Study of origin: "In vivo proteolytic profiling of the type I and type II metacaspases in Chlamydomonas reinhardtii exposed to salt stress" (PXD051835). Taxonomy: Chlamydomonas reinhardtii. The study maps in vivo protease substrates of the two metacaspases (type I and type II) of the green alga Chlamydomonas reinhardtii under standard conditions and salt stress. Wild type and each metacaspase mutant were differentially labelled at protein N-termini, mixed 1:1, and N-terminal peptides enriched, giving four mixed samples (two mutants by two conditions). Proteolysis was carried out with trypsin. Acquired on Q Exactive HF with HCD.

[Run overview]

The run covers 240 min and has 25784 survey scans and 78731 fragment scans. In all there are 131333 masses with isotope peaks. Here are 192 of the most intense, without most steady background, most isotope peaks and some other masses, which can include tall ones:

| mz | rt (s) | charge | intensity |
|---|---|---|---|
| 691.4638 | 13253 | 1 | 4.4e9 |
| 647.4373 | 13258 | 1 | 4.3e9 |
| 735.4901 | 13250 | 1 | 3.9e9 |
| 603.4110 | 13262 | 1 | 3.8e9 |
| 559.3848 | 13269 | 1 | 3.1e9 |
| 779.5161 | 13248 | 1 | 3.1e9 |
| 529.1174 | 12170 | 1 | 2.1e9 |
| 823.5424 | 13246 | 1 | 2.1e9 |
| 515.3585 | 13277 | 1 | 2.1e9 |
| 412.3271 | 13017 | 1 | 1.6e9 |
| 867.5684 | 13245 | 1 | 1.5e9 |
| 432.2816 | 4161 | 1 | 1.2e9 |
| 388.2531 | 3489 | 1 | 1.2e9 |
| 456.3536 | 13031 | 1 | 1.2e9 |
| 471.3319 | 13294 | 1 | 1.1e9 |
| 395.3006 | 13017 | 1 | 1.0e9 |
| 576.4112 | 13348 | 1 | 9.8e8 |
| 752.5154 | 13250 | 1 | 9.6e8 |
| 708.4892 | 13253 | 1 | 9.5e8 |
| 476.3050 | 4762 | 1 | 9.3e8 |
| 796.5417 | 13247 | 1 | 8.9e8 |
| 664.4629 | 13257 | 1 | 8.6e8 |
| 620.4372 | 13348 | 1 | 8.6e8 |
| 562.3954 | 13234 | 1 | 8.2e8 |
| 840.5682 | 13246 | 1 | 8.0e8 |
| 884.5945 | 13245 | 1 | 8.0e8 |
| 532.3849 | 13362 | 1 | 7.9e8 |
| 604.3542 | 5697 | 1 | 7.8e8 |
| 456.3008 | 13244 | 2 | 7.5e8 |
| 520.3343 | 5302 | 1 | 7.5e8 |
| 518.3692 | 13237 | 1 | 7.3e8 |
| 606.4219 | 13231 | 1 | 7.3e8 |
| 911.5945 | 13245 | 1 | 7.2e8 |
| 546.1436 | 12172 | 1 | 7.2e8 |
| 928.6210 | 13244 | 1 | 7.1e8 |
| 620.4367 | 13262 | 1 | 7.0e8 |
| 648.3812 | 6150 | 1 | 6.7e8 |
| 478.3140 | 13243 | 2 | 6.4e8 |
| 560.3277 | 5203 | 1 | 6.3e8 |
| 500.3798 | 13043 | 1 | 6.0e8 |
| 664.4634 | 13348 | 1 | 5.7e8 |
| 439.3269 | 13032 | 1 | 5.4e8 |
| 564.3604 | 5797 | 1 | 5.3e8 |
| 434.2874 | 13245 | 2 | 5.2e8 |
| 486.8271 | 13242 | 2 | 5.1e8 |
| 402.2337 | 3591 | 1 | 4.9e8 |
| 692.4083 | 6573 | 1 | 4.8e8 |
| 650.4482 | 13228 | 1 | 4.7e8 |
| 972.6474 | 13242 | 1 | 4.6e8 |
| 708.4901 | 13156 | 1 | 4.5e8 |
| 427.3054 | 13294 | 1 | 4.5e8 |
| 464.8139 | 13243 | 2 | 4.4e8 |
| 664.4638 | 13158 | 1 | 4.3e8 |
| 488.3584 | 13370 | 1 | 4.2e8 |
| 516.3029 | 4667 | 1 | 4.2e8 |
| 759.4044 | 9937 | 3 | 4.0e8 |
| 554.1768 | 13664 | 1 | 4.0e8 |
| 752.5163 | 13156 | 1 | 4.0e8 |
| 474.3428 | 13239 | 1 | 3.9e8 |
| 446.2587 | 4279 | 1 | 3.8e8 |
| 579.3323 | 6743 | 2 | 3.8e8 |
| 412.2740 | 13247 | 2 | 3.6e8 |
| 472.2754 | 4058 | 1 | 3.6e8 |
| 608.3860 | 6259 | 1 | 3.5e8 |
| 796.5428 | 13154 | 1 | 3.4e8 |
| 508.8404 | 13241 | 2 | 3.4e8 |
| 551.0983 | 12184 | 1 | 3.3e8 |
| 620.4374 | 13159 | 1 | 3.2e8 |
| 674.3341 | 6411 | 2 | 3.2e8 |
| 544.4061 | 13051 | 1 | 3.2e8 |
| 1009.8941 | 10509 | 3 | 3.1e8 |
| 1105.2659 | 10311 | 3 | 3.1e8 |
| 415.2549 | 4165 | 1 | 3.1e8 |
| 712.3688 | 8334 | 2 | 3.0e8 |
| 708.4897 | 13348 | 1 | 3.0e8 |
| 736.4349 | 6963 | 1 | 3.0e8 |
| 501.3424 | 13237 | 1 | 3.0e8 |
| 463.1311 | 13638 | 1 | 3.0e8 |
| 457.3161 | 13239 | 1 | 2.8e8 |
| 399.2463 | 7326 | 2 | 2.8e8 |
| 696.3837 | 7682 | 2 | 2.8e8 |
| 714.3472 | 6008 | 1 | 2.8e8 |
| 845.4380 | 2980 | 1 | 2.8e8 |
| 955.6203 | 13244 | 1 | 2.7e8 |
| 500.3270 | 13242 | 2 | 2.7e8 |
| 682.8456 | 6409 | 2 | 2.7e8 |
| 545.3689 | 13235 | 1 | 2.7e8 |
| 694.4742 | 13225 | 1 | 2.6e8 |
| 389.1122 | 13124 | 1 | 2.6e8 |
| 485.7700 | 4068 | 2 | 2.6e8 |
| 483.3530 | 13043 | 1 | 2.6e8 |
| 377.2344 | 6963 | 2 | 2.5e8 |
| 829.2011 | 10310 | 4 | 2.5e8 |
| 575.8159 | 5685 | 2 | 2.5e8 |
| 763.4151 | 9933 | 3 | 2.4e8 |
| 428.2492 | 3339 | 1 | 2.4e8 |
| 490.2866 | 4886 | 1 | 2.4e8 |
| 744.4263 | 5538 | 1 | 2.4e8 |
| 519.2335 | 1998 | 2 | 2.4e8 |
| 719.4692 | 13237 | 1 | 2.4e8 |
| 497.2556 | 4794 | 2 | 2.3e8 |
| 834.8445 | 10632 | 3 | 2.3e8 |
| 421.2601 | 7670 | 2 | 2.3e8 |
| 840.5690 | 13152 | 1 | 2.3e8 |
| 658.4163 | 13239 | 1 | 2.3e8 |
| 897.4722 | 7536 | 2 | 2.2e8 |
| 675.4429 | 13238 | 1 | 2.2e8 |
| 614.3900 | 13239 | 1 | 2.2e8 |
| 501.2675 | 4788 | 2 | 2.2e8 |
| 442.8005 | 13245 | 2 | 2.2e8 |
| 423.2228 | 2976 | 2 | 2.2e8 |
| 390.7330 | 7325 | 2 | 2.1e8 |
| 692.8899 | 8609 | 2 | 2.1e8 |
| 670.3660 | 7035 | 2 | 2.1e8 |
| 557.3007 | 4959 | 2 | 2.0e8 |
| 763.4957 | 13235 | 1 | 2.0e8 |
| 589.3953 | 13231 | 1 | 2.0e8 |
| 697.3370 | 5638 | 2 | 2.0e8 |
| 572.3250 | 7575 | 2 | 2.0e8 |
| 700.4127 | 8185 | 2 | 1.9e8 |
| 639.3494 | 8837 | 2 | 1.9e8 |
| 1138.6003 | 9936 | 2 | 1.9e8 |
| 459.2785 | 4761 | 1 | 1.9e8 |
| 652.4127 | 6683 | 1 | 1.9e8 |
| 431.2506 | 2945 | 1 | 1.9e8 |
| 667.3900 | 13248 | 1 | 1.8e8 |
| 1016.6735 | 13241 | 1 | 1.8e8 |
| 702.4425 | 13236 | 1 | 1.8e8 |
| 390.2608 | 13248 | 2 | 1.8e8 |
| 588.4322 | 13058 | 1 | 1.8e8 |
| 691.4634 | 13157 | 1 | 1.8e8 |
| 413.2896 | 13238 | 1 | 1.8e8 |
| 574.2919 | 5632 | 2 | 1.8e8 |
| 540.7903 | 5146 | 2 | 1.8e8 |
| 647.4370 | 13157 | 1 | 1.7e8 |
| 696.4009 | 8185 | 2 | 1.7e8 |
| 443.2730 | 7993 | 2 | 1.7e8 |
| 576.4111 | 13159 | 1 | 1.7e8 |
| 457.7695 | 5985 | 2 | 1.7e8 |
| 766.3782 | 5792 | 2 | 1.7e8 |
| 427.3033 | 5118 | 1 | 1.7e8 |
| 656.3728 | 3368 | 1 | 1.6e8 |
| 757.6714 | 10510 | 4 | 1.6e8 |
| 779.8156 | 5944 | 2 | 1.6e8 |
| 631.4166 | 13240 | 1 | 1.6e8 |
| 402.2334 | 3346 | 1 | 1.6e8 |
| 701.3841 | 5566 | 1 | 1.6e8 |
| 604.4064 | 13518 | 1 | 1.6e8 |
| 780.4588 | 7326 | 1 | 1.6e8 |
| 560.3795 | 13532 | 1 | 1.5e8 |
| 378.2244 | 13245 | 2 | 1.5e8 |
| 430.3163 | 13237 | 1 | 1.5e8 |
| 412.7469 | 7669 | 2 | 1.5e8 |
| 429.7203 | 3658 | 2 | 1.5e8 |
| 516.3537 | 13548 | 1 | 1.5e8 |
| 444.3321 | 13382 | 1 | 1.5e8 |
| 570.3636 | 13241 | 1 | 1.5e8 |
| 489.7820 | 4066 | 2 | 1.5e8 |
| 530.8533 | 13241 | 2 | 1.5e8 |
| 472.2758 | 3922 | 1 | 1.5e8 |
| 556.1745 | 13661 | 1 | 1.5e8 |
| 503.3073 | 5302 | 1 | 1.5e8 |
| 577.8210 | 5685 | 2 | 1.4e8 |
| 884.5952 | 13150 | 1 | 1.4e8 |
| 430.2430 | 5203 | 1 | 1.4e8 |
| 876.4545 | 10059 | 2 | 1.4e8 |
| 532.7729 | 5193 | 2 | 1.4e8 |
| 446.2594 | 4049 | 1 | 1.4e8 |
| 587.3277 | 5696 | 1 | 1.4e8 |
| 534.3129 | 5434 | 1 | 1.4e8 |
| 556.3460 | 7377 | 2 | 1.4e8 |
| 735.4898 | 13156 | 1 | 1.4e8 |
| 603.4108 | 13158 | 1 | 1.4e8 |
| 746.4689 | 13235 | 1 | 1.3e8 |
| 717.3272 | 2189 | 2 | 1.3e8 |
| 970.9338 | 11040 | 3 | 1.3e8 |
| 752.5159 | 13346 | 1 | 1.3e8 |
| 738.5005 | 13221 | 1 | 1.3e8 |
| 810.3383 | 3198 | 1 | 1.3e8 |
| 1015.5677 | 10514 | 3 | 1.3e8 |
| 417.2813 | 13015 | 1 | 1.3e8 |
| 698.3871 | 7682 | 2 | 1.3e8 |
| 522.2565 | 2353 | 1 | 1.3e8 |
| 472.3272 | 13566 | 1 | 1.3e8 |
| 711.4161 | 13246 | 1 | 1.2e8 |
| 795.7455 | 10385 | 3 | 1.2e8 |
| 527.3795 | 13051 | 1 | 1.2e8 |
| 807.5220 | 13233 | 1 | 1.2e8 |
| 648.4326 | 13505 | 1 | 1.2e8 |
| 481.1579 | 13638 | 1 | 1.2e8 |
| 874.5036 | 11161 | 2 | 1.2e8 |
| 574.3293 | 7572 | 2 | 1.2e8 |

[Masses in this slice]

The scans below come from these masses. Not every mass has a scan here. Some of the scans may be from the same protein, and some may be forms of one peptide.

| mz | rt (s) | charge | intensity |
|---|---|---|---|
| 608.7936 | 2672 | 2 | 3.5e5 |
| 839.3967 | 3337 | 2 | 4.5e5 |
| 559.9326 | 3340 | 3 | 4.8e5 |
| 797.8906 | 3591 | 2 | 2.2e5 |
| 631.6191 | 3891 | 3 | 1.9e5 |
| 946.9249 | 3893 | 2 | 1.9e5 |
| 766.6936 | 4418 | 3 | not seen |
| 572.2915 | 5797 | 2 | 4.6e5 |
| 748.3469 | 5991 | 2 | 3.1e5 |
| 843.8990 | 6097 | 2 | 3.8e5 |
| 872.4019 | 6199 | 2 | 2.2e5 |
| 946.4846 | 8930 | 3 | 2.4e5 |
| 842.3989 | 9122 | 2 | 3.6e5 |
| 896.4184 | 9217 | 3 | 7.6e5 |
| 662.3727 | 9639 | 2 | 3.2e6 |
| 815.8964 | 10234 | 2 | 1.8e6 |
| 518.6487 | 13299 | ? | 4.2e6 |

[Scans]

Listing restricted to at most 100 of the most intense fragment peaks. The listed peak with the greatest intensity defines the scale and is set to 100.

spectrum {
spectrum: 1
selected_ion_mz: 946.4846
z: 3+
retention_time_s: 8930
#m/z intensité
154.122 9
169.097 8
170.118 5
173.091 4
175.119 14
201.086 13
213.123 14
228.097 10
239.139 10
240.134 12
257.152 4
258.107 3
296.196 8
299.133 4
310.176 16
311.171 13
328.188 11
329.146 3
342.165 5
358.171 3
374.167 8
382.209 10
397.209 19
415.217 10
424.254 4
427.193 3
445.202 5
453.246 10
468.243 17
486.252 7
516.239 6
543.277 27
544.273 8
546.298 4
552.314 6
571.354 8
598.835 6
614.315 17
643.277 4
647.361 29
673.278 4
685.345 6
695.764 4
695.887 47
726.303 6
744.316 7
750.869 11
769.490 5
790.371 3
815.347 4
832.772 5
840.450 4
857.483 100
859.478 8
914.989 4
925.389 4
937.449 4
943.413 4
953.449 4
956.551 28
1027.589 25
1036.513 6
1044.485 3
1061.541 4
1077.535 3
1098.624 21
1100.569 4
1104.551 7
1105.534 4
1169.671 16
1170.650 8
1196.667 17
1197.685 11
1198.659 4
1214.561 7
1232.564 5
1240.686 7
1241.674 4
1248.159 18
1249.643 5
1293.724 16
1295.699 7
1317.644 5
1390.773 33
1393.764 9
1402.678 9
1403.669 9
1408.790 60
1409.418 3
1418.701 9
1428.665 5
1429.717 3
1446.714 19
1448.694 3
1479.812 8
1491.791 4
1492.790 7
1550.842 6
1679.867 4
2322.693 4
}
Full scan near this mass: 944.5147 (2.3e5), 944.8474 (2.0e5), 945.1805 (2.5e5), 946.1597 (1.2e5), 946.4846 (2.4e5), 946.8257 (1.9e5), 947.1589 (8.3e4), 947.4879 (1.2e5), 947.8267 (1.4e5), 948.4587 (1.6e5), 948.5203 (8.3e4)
Proposed peptides:
* AVSASAGAATDGAQEAAPAAAAAVPTLTAAQR 90%
From: Uncharacterized protein (CHLRE_07g313050v5, A0A2K3DIH6)
Peaks accounted for: 175.119 y1; 546.298 y5; 857.483 y8; 956.551 y9; 1027.589 y10; 1098.624 y11; 1169.671 y12; 1408.790 y15; 840.450 y18++; 544.273 b7; 1293.724 y14-H2O; 647.361 y14-H2O++; 1390.773 y15-H2O; 695.887 y15-H2O++; 240.134 b3-H2O; 311.171 b4-H2O; 169.097 internal AP; 173.091 internal AT; 201.086 internal EA; 258.107 internal QE; 329.146 internal AQE; 382.209 internal PAAAA; 453.246 internal PAAAAA

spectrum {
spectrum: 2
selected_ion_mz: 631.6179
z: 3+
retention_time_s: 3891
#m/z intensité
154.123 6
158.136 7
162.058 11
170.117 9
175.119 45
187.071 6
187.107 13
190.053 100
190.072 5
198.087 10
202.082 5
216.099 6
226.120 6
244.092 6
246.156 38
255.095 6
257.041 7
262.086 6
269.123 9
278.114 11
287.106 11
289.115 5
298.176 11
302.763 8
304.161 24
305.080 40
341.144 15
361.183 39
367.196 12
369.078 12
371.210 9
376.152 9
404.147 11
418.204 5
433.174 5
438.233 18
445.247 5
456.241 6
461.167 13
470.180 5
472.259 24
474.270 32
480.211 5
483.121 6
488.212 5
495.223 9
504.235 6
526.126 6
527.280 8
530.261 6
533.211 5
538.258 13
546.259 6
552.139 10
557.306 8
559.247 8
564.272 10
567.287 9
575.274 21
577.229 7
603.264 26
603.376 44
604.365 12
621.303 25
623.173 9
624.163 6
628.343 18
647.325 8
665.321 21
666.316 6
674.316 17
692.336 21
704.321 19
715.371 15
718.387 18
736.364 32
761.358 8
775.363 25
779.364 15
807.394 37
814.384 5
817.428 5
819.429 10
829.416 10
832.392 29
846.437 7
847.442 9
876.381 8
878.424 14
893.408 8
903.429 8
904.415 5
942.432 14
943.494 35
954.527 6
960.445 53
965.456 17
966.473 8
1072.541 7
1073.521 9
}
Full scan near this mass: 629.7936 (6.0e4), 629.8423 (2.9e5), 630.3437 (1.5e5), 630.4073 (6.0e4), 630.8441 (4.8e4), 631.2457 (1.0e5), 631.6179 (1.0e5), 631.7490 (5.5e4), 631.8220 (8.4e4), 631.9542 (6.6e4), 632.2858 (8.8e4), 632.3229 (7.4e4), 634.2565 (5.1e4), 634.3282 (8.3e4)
Proposed peptides:
* (+42.01)-M(+15.99)DVGASSNIGAGTAGQGDAR 99%
From: DUF155 domain-containing protein (CHLRE_13g590700v5, A0A2K3D137)
Peaks accounted for: 175.119 y1; 246.156 y2; 361.183 y3; 418.204 y4; 546.259 y5; 674.316 y7; 775.363 y8; 832.392 y9; 903.429 y10; 960.445 y11; 1073.521 y12; 530.261 y18+++; 190.053 b1; 305.080 b2; 404.147 b3; 461.167 b4; 814.384 y9-H2O; 942.432 y11-H2O; 162.058 a1; 376.152 a3; 433.174 a4; 198.087 internal GAS-H2O; 216.099 internal GAS; 244.092 internal GDA; 289.115 internal SSN

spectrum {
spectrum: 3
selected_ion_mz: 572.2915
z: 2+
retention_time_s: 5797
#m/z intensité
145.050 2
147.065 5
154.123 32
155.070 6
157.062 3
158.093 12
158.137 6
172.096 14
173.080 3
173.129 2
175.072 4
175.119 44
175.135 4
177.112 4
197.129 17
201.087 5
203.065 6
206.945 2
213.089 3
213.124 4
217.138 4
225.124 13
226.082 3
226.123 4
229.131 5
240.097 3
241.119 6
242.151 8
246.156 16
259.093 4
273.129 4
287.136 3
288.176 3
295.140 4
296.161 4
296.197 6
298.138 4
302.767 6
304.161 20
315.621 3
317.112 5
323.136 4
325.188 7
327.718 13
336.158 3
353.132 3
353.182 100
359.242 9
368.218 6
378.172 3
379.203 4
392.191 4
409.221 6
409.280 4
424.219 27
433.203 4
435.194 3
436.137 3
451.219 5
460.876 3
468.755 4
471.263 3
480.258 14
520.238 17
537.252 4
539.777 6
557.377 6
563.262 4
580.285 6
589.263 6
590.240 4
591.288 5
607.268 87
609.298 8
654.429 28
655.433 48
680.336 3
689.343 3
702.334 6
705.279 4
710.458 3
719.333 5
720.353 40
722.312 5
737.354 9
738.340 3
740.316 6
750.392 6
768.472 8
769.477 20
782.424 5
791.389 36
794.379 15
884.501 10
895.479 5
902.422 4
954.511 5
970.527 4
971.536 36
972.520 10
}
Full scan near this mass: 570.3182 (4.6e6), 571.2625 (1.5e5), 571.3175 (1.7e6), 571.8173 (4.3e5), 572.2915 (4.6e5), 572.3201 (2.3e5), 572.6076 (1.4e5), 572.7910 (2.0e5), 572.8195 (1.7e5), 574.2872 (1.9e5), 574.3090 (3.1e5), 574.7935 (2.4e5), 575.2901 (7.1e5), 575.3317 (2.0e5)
Proposed peptides:
* (-17.03)-QLQALSSEER 90%
From: glutamate-5-semialdehyde dehydrogenase (CHLRE_03g146527v5, A0A2K3DVH9)
Peaks accounted for: 175.119 y1; 304.161 y2; 433.203 y3; 520.238 y4; 607.268 y5; 720.353 y6; 791.389 y7; 225.124 b2; 353.182 b3; 424.219 b4; 158.093 y1-NH3; 287.136 y2-NH3; 589.263 y5-H2O; 590.240 y5-NH3; 902.422 y8-NH3; 451.219 y8-H2O++; 336.158 b3-NH3; 197.129 a2; 325.188 a3; 157.062 internal SS-H2O; 175.072 internal SS; 242.151 internal LQ; 259.093 internal EE

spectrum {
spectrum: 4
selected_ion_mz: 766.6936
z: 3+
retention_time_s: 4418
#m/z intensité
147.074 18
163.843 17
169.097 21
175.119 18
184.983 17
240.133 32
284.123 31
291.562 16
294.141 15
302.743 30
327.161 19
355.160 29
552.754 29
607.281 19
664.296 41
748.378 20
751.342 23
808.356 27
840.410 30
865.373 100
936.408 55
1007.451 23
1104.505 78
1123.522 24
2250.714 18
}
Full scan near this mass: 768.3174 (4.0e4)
Proposed peptides:
* NSASGGLGPVPEGAPAAGGSGGGGSSSR 90%
From: Flagellar associated protein (CHLRE_09g411250v5, A0A2K3DFL3)
Peaks accounted for: 175.119 y1; 607.281 y7; 664.296 y8; 751.342 y9; 808.356 y10; 865.373 y11; 936.408 y12; 1007.451 y13; 1104.505 y14; 552.754 y14++; 840.410 b10; 1123.522 b13; 169.097 internal AP; 240.133 internal APA; 284.123 internal PEG; 355.160 internal PEGA

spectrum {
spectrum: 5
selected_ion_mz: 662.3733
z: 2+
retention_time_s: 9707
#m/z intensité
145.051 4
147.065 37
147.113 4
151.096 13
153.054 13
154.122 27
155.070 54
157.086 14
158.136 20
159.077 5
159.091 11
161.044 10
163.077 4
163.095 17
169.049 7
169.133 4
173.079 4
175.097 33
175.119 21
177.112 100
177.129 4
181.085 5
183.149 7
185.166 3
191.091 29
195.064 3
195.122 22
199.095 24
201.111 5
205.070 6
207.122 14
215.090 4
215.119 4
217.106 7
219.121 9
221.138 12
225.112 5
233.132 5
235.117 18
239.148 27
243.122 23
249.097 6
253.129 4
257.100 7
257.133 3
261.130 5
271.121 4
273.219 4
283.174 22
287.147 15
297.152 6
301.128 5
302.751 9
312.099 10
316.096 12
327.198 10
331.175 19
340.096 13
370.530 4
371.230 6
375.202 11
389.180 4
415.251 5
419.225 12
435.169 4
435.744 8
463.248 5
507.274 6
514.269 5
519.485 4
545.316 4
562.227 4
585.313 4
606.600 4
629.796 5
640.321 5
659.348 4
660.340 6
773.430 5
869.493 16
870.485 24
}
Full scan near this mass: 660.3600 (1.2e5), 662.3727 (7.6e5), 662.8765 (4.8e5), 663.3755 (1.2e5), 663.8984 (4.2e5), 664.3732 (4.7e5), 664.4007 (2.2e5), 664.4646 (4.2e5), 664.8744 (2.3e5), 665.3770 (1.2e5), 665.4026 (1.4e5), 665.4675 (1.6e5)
Proposed peptides: no reliable match

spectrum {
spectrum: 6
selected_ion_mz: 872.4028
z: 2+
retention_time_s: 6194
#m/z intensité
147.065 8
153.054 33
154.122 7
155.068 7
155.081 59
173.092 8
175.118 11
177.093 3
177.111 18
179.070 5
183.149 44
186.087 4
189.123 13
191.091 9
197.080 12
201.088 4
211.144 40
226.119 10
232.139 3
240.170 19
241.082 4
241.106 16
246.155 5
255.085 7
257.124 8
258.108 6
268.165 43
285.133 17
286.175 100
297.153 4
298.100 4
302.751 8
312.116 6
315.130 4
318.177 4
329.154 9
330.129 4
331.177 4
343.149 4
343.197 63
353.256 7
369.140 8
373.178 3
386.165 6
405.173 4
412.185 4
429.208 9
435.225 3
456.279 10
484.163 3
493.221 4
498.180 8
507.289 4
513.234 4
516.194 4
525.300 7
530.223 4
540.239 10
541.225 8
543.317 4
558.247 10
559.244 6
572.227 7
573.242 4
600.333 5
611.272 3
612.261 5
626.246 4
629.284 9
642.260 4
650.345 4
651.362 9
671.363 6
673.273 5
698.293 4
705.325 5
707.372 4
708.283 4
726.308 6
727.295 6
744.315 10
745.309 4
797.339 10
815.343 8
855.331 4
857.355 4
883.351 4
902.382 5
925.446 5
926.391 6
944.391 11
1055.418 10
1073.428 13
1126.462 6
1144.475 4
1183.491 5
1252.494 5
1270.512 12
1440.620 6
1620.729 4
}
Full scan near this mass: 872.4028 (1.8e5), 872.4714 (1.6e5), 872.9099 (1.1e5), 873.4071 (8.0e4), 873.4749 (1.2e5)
Proposed peptides:
* ATAGQEADAEEAGSLGPLG 99%
From: Uncharacterized protein (CHLRE_10g442350v5, A0A2K3DAL2)
Peaks accounted for: 189.123 y2; 286.175 y3; 343.197 y4; 456.279 y5; 543.317 y6; 600.333 y7; 671.363 y8; 173.092 b2; 429.208 b5; 558.247 b6; 629.284 b7; 744.315 b8; 815.343 b9; 944.391 b10; 1073.428 b11; 1144.475 b12; 268.165 y3-H2O; 525.300 y6-H2O; 155.081 b2-H2O; 226.119 b3-H2O; 412.185 b5-NH3; 540.239 b6-H2O; 541.225 b6-NH3; 611.272 b7-H2O; 612.261 b7-NH3; 726.308 b8-H2O; 727.295 b8-NH3; 797.339 b9-H2O; 926.391 b10-H2O; 1055.418 b11-H2O; 1126.462 b12-H2O; 1183.491 b13-H2O; 1270.512 b14-H2O; 1440.620 b16-H2O; 183.149 internal PL-CO; 186.087 internal GQ; 201.088 internal EA; 211.144 internal PL; 257.124 internal AGQ; 258.108 internal QE; 312.116 internal AEE-H2O; 315.130 internal GQE; 330.129 internal AEE; 386.165 internal AGQE

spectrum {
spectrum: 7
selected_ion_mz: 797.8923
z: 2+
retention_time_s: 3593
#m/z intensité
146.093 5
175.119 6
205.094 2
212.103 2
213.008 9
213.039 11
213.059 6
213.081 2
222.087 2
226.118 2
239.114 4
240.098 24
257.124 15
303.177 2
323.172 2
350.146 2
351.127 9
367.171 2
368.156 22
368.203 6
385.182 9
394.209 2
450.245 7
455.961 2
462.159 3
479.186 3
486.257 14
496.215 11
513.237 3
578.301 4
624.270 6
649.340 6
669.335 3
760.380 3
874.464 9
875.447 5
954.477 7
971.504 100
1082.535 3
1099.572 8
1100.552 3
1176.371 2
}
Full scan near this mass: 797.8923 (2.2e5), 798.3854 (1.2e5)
Proposed peptides:
* (-17.03)-QQQQQPPQAQFQR 99%
From: Uncharacterized protein (CHLRE_13g569275v5, A0A2K3CZI8)
Peaks accounted for: 175.119 y1; 303.177 y2; 450.245 y3; 578.301 y4; 649.340 y5; 971.504 y8; 486.257 y8++; 1099.572 y9; 240.098 b2; 368.156 b3; 496.215 b4; 624.270 b5; 760.380 y6-NH3; 954.477 y8-NH3; 1082.535 y9-NH3; 222.087 b2-H2O; 350.146 b3-H2O; 351.127 b3-NH3; 479.186 b4-NH3; 212.103 a2; 226.118 internal QP; 257.124 internal QQ; 323.172 internal QPP; 385.182 internal QQQ; 394.209 internal PPQA; 513.237 internal QQQQ; 669.335 internal PPQAQF

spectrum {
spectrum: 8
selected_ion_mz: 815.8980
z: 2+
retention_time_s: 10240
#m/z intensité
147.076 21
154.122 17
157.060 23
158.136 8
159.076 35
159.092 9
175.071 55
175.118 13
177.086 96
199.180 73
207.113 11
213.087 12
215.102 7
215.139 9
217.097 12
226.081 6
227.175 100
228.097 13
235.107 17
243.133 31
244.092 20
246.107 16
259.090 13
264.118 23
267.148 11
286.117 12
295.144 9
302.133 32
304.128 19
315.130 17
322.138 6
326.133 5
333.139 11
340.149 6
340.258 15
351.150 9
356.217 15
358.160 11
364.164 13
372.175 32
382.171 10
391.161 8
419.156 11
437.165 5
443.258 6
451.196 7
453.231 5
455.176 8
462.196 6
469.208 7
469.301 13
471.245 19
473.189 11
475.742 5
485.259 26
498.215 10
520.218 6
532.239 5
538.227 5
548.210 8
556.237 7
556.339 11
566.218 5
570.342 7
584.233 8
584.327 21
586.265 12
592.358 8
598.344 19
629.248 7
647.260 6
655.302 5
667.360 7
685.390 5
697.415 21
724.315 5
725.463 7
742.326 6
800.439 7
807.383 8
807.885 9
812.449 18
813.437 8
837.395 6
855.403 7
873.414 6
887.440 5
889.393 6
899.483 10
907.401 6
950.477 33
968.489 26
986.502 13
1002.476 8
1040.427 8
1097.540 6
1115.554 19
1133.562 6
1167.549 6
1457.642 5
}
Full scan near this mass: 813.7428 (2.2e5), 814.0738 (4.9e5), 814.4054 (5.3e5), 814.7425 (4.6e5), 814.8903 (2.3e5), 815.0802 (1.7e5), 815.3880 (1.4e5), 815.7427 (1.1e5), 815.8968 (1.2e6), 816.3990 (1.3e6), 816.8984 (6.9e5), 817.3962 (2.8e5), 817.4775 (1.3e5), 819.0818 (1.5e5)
Proposed peptides:
* ILLEEVDSSFFSSSA 99%
From: Uncharacterized protein (CHLRE_03g145507v5, A8J311)
Peaks accounted for: 177.086 y2; 264.118 y3; 351.150 y4; 498.215 y5; 227.175 b2; 340.258 b3; 469.301 b4; 598.344 b5; 697.415 b6; 986.502 b9; 1133.562 b10; 159.076 y2-H2O; 246.107 y3-H2O; 333.139 y4-H2O; 968.489 b9-H2O; 1115.554 b10-H2O; 199.180 a2; 807.383 p-NH3++; 302.133 internal VDS; 304.128 internal SSF-H2O; 322.138 internal SSF; 340.149 internal EEV-H2O; 356.217 internal LLE; 358.160 internal EEV; 372.175 internal LEE; 437.165 internal DSSF; 469.208 internal SSFF; 471.245 internal LEEV; 473.189 internal EEVD; 485.259 internal LLEE; 807.885 p-NH3++ isotope

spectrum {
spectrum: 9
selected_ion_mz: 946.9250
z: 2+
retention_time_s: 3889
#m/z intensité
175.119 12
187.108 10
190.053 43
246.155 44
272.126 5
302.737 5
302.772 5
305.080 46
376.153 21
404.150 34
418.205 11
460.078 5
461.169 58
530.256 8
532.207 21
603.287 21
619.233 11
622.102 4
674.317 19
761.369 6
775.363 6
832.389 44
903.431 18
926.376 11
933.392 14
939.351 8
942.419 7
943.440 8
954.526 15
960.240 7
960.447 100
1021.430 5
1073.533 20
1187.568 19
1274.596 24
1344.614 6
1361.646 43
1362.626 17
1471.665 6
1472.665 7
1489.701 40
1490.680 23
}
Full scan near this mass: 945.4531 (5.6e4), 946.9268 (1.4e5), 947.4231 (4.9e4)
Same neutral mass as scan 2, in a different charge state and at about the same time. The peaks in common include scan 2's y2, y4, y7, y8, y9, y10, y11 and y12.
Proposed peptides:
* (+42.01)-M(+15.99)DVGASSNIGAGTAGQGDAR 99%
From: DUF155 domain-containing protein (CHLRE_13g590700v5, A0A2K3D137)
Peaks accounted for: 175.119 y1; 246.155 y2; 418.205 y4; 603.287 y6; 674.317 y7; 775.363 y8; 832.389 y9; 903.431 y10; 960.447 y11; 1073.533 y12; 1187.568 y13; 1274.596 y14; 1361.646 y15; 1489.701 y17; 190.053 b1; 305.080 b2; 404.150 b3; 461.169 b4; 532.207 b5; 619.233 b6; 933.392 b9; 943.440 y11-NH3; 1344.614 y15-NH3; 1471.665 y17-H2O; 1472.665 y17-NH3; 376.153 a3; 272.126 internal DVG

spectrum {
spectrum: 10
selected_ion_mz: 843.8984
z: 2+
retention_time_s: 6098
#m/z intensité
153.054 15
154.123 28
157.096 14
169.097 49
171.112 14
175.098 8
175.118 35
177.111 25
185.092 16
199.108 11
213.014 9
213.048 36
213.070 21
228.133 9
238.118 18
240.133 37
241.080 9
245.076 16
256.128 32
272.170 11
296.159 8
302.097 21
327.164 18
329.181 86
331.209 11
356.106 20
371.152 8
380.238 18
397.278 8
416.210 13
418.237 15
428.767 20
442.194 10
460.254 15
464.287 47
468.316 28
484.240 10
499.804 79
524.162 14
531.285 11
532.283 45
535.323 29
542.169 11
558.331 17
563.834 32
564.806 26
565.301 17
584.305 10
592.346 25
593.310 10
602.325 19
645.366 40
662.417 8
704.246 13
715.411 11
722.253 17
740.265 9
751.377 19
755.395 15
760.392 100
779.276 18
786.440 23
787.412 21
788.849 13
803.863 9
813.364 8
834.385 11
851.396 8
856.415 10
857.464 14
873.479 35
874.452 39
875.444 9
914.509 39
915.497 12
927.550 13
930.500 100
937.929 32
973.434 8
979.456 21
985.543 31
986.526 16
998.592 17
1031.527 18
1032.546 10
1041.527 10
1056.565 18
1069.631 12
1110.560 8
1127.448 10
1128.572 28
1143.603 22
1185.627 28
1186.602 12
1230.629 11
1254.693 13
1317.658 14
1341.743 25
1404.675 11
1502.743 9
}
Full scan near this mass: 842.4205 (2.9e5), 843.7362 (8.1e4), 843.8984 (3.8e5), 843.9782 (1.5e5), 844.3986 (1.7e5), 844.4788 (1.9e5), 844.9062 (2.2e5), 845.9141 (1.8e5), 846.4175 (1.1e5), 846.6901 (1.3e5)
Proposed peptides:
* QEDEGPTGLDINSGVR 99%
From: Uncharacterized protein (CHLRE_10g442350v5, A0A2K3DAL2)
Peaks accounted for: 175.118 y1; 331.209 y3; 418.237 y4; 532.283 y5; 645.366 y6; 760.392 y7; 873.479 y8; 930.500 y9; 564.806 y11++; 1185.627 y12; 593.310 y12++; 584.305 y12-H2O++; 241.080 b2-NH3; 356.106 b3-NH3; 542.169 b5-NH3; 740.265 b7-NH3; 238.118 internal GPT-H2O; 256.128 internal GPT; 302.097 internal DEG; 484.240 internal PTGLD

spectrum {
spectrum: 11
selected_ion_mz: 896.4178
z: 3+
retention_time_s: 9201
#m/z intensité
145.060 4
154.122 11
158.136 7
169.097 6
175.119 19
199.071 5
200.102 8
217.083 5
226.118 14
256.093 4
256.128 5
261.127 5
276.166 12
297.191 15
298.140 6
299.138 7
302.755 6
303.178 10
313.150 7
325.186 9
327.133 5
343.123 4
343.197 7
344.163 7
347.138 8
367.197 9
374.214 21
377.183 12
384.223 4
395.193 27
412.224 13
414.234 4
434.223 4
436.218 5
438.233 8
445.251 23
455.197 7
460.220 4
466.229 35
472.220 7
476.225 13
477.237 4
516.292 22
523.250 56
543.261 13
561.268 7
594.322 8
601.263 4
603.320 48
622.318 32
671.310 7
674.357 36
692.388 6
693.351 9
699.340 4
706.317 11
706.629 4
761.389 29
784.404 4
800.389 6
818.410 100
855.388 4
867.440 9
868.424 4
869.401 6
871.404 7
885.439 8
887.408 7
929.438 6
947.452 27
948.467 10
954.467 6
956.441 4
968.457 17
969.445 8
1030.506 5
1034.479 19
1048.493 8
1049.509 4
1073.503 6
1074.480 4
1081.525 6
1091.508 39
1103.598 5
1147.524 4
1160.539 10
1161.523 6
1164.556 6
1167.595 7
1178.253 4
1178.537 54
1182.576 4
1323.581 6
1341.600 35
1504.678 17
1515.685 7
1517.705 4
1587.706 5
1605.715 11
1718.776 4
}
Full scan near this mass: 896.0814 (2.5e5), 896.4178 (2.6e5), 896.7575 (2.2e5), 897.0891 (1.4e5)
Proposed peptides:
* QVSPAGVAQMLTYYSGSEGSASAAAQR 90%
From: AAA+ ATPase domain-containing protein (CHLRE_13g603225v5, A0A2K3D1A4)
Peaks accounted for: 175.119 y1; 303.178 y2; 374.214 y3; 445.251 y4; 516.292 y5; 603.320 y6; 674.357 y7; 761.389 y8; 818.410 y9; 947.452 y10; 1034.479 y11; 1091.508 y12; 1178.537 y13; 1341.600 y14; 671.310 y14++; 1504.678 y15; 1605.715 y16; 1718.776 y17; 412.224 b4; 929.438 y10-H2O; 1073.503 y12-H2O; 1074.480 y12-NH3; 1160.539 y13-H2O; 1161.523 y13-NH3; 1323.581 y14-H2O; 1587.706 y16-H2O; 298.140 b3-NH3; 395.193 b4-NH3; 466.229 b5-NH3; 523.250 b6-NH3; 622.318 b7-NH3; 693.351 b8-NH3; 384.223 a4; 145.060 internal SG; 169.097 internal PA; 199.071 internal SE-H2O; 200.102 internal AQ; 217.083 internal SE; 226.118 internal PAG; 256.128 internal SPA; 299.138 internal YY-CO; 313.150 internal SPAG; 325.186 internal PAGV; 327.133 internal YY

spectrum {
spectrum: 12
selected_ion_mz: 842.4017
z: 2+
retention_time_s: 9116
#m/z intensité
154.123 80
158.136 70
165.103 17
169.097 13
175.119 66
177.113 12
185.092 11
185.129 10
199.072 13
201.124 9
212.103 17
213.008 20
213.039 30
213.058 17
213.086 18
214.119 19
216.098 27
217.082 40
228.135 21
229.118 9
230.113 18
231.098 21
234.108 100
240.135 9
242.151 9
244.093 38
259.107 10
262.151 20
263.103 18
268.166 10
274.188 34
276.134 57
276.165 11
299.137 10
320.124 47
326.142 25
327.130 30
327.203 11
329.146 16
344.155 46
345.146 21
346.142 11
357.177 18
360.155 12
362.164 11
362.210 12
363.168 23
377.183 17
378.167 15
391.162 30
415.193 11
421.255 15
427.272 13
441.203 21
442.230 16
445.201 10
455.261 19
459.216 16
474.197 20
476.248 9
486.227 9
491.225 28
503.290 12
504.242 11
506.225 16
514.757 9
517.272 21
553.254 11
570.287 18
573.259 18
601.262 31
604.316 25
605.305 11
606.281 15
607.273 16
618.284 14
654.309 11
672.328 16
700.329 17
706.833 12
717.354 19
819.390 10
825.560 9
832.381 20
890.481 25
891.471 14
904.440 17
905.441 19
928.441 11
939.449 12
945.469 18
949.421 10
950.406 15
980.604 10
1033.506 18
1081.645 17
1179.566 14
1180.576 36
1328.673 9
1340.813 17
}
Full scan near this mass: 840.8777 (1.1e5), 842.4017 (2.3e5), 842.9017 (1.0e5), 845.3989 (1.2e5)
Proposed peptides:
* FDGALNVDITEFQTN 99%
From: Tubulin alpha-2 chain (TUBA2, P09205) (or a close relative)
Peaks accounted for: 234.108 y2; 362.164 y3; 263.103 b2; 320.124 b3; 391.162 b4; 504.242 b5; 618.284 b6; 717.354 b7; 832.381 b8; 945.469 b9; 216.098 y2-H2O; 217.082 y2-NH3; 344.155 y3-H2O; 345.146 y3-NH3; 491.225 y4-H2O; 949.421 y8-H2O; 950.406 y8-NH3; 486.227 b5-H2O; 601.262 b6-NH3; 700.329 b7-NH3; 928.441 b9-NH3; 363.168 a4; 476.248 a5; 242.151 internal GAL; 244.093 internal DGA; 327.203 internal LNV; 329.146 internal NVD; 357.177 internal DGAL; 360.155 internal TEF-H2O; 377.183 internal FQT; 378.167 internal TEF; 442.230 internal LNVD; 506.225 internal TEFQ

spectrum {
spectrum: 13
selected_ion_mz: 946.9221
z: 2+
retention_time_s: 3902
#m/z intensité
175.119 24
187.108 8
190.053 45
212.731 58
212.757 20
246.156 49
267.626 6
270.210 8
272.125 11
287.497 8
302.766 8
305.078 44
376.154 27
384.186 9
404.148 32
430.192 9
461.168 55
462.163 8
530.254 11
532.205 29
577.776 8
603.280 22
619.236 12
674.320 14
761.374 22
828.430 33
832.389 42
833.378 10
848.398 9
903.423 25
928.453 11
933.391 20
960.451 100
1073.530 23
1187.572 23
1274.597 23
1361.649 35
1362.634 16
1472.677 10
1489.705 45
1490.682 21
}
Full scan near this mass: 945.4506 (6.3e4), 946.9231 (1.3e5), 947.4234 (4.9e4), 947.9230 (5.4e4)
The same neutral mass as scan 2, at another charge and at about the same time. The peaks in common include scan 2's b4, y1, y2, y7, y9, y10, y11 and y12.
Proposed peptides:
* (+42.01)-M(+15.99)DVGASSNIGAGTAGQGDAR 99%
From: DUF155 domain-containing protein (CHLRE_13g590700v5, A0A2K3D137)
Peaks accounted for: 175.119 y1; 246.156 y2; 603.280 y6; 674.320 y7; 832.389 y9; 903.423 y10; 960.451 y11; 1073.530 y12; 1187.572 y13; 1274.597 y14; 1361.649 y15; 1489.705 y17; 190.053 b1; 305.078 b2; 404.148 b3; 461.168 b4; 532.205 b5; 619.236 b6; 933.391 b9; 1472.677 y17-NH3; 376.154 a3; 272.125 internal DVG

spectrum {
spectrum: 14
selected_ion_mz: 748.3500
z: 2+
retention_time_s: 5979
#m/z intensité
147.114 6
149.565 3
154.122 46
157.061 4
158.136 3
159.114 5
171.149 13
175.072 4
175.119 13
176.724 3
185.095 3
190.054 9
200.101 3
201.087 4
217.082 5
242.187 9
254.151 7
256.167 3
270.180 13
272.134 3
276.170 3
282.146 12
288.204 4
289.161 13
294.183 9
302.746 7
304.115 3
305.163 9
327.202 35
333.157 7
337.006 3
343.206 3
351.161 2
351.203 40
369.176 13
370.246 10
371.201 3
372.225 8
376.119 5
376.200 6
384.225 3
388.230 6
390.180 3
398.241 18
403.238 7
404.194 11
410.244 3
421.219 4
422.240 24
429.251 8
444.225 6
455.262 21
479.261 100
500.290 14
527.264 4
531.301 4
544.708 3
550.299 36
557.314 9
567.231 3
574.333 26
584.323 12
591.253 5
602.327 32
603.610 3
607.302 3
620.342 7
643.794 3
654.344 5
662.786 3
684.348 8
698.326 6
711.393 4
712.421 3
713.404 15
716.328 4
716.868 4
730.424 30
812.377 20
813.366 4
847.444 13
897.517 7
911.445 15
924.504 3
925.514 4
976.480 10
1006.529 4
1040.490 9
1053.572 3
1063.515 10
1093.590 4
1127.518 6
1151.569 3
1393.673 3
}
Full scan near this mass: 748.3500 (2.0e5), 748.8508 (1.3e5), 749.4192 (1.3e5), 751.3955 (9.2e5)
Proposed peptides:
* (-17.03)-QAVSSEVNM(+15.99)YVNR 90%
From: Corrinoid adenosyltransferase MMAB (CHLRE_01g005850v5, A0A2K3E513)
Peaks accounted for: 175.119 y1; 289.161 y2; 388.230 y3; 698.326 y5; 812.377 y6; 911.445 y7; 1040.490 y8; 1127.518 y9; 282.146 b3; 369.176 b4; 272.134 y2-NH3; 371.201 y3-NH3; 847.444 y7-CH4SO; 976.480 y8-CH4SO; 1063.515 y9-CH4SO; 351.161 b4-H2O; 567.231 b6-H2O; 254.151 a3

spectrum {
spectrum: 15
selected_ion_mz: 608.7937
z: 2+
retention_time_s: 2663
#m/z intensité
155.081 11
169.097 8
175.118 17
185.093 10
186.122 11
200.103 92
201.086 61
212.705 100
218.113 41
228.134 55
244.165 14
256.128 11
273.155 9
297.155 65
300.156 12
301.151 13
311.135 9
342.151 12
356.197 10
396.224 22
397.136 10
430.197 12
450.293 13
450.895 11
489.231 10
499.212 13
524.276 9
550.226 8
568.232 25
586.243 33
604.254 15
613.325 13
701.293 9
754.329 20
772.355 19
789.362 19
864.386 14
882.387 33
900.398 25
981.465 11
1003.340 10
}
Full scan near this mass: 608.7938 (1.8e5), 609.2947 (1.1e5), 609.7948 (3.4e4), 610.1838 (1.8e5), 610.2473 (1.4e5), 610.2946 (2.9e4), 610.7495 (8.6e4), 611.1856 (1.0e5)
Proposed peptides:
* AAGTESSPAQVQA 95%
From: Uncharacterized protein (CHLRE_13g562850v5, A8HR79)
Peaks accounted for: 218.113 y2; 613.325 y6; 200.103 b3; 301.151 b4; 430.197 b5; 604.254 b7; 772.355 b9; 900.398 b10; 201.086 y2-NH3; 300.156 y3-NH3; 499.212 b6-H2O; 586.243 b7-H2O; 754.329 b9-H2O; 882.387 b10-H2O; 981.465 b11-H2O; 273.155 a4; 169.097 internal PA; 185.093 internal SP; 228.134 internal QV; 256.128 internal SPA; 297.155 internal PAQ; 396.224 internal PAQV

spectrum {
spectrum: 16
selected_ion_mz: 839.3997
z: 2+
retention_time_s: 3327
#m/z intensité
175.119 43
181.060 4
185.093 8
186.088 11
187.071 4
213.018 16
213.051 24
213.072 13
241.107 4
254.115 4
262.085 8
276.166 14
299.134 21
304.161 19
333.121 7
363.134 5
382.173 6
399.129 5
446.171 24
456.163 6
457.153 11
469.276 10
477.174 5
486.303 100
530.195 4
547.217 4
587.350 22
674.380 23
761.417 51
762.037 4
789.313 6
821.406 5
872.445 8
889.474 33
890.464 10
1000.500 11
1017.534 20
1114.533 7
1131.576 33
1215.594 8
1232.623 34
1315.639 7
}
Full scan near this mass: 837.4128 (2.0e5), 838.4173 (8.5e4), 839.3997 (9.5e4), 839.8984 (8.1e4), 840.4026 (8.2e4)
Proposed peptides:
* (+42.01)-AANM(+15.99)TNQQSSTPLTR 99%
From: Protein kinase domain-containing protein (CHLRE_08g385850v5, A0A2K3DIE2)
Peaks accounted for: 175.119 y1; 276.166 y2; 486.303 y4; 587.350 y5; 674.380 y6; 761.417 y7; 889.474 y8; 1017.534 y9; 1131.576 y10; 1232.623 y11; 185.093 b2; 299.134 b3; 446.171 b4; 547.217 b5; 789.313 b7; 469.276 y4-NH3; 872.445 y8-NH3; 1000.500 y9-NH3; 1215.594 y11-NH3; 382.173 b4-CH4SO; 530.195 b5-NH3; 186.088 internal AN; 262.085 internal NM(+15.99); 333.121 internal ANM(+15.99); 363.134 internal NM(+15.99)T; 477.174 internal NM(+15.99)TN

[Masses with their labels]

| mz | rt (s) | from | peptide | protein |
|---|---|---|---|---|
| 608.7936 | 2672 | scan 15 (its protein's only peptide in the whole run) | AAGTESSPAQVQA | Uncharacterized protein (A8HR79) (rests on one peptide) |
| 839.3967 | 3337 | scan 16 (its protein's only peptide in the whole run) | (+42.01)-AANM(+15.99)TNQQSSTPLTR | Protein kinase domain-containing protein (A0A2K3DIE2) (rests on one peptide) |
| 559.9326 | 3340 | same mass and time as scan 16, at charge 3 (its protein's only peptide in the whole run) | (+42.01)-AANM(+15.99)TNQQSSTPLTR | Protein kinase domain-containing protein (A0A2K3DIE2) (rests on one peptide) |
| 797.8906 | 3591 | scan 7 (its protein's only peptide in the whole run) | (-17.03)-QQQQQPPQAQFQR | Uncharacterized protein (A0A2K3CZI8) (rests on one peptide) |
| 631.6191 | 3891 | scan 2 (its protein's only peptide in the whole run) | (+42.01)-M(+15.99)DVGASSNIGAGTAGQGDAR | DUF155 domain-containing protein (A0A2K3D137) (rests on one peptide) |
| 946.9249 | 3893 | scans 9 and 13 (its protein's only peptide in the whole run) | (+42.01)-M(+15.99)DVGASSNIGAGTAGQGDAR | DUF155 domain-containing protein (A0A2K3D137) (rests on one peptide) |
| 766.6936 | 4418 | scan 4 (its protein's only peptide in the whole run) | NSASGGLGPVPEGAPAAGGSGGGGSSSR | Flagellar associated protein (A0A2K3DFL3) (rests on one peptide) |
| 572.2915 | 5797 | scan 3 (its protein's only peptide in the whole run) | (-17.03)-QLQALSSEER | glutamate-5-semialdehyde dehydrogenase (A0A2K3DVH9) (rests on one peptide) |
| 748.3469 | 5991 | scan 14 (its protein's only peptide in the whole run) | (-17.03)-QAVSSEVNM(+15.99)YVNR | Corrinoid adenosyltransferase MMAB (A0A2K3E513) (rests on one peptide) |
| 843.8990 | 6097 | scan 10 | QEDEGPTGLDINSGVR | Uncharacterized protein (A0A2K3DAL2) |
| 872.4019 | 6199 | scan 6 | ATAGQEADAEEAGSLGPLG | Uncharacterized protein (A0A2K3DAL2) |
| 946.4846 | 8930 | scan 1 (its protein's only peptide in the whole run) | AVSASAGAATDGAQEAAPAAAAAVPTLTAAQR | Uncharacterized protein (A0A2K3DIH6) (rests on one peptide) |
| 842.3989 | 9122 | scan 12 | FDGALNVDITEFQTN | TUBA2 (or a close relative) |
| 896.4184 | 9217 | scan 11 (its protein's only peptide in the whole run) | QVSPAGVAQMLTYYSGSEGSASAAAQR | AAA+ ATPase domain-containing protein (A0A2K3D1A4) (rests on one peptide) |
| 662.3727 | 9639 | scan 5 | not assigned | - |
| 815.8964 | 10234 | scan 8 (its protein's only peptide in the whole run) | ILLEEVDSSFFSSSA | Uncharacterized protein (A8J311) (rests on one peptide) |
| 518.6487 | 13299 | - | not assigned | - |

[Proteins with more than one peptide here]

- Scans 6 and 10: 2 peptides of Uncharacterized protein (CHLRE_10g442350v5, A0A2K3DAL2). These scans cover residues 162-177 and 331-349 of its 349 residues.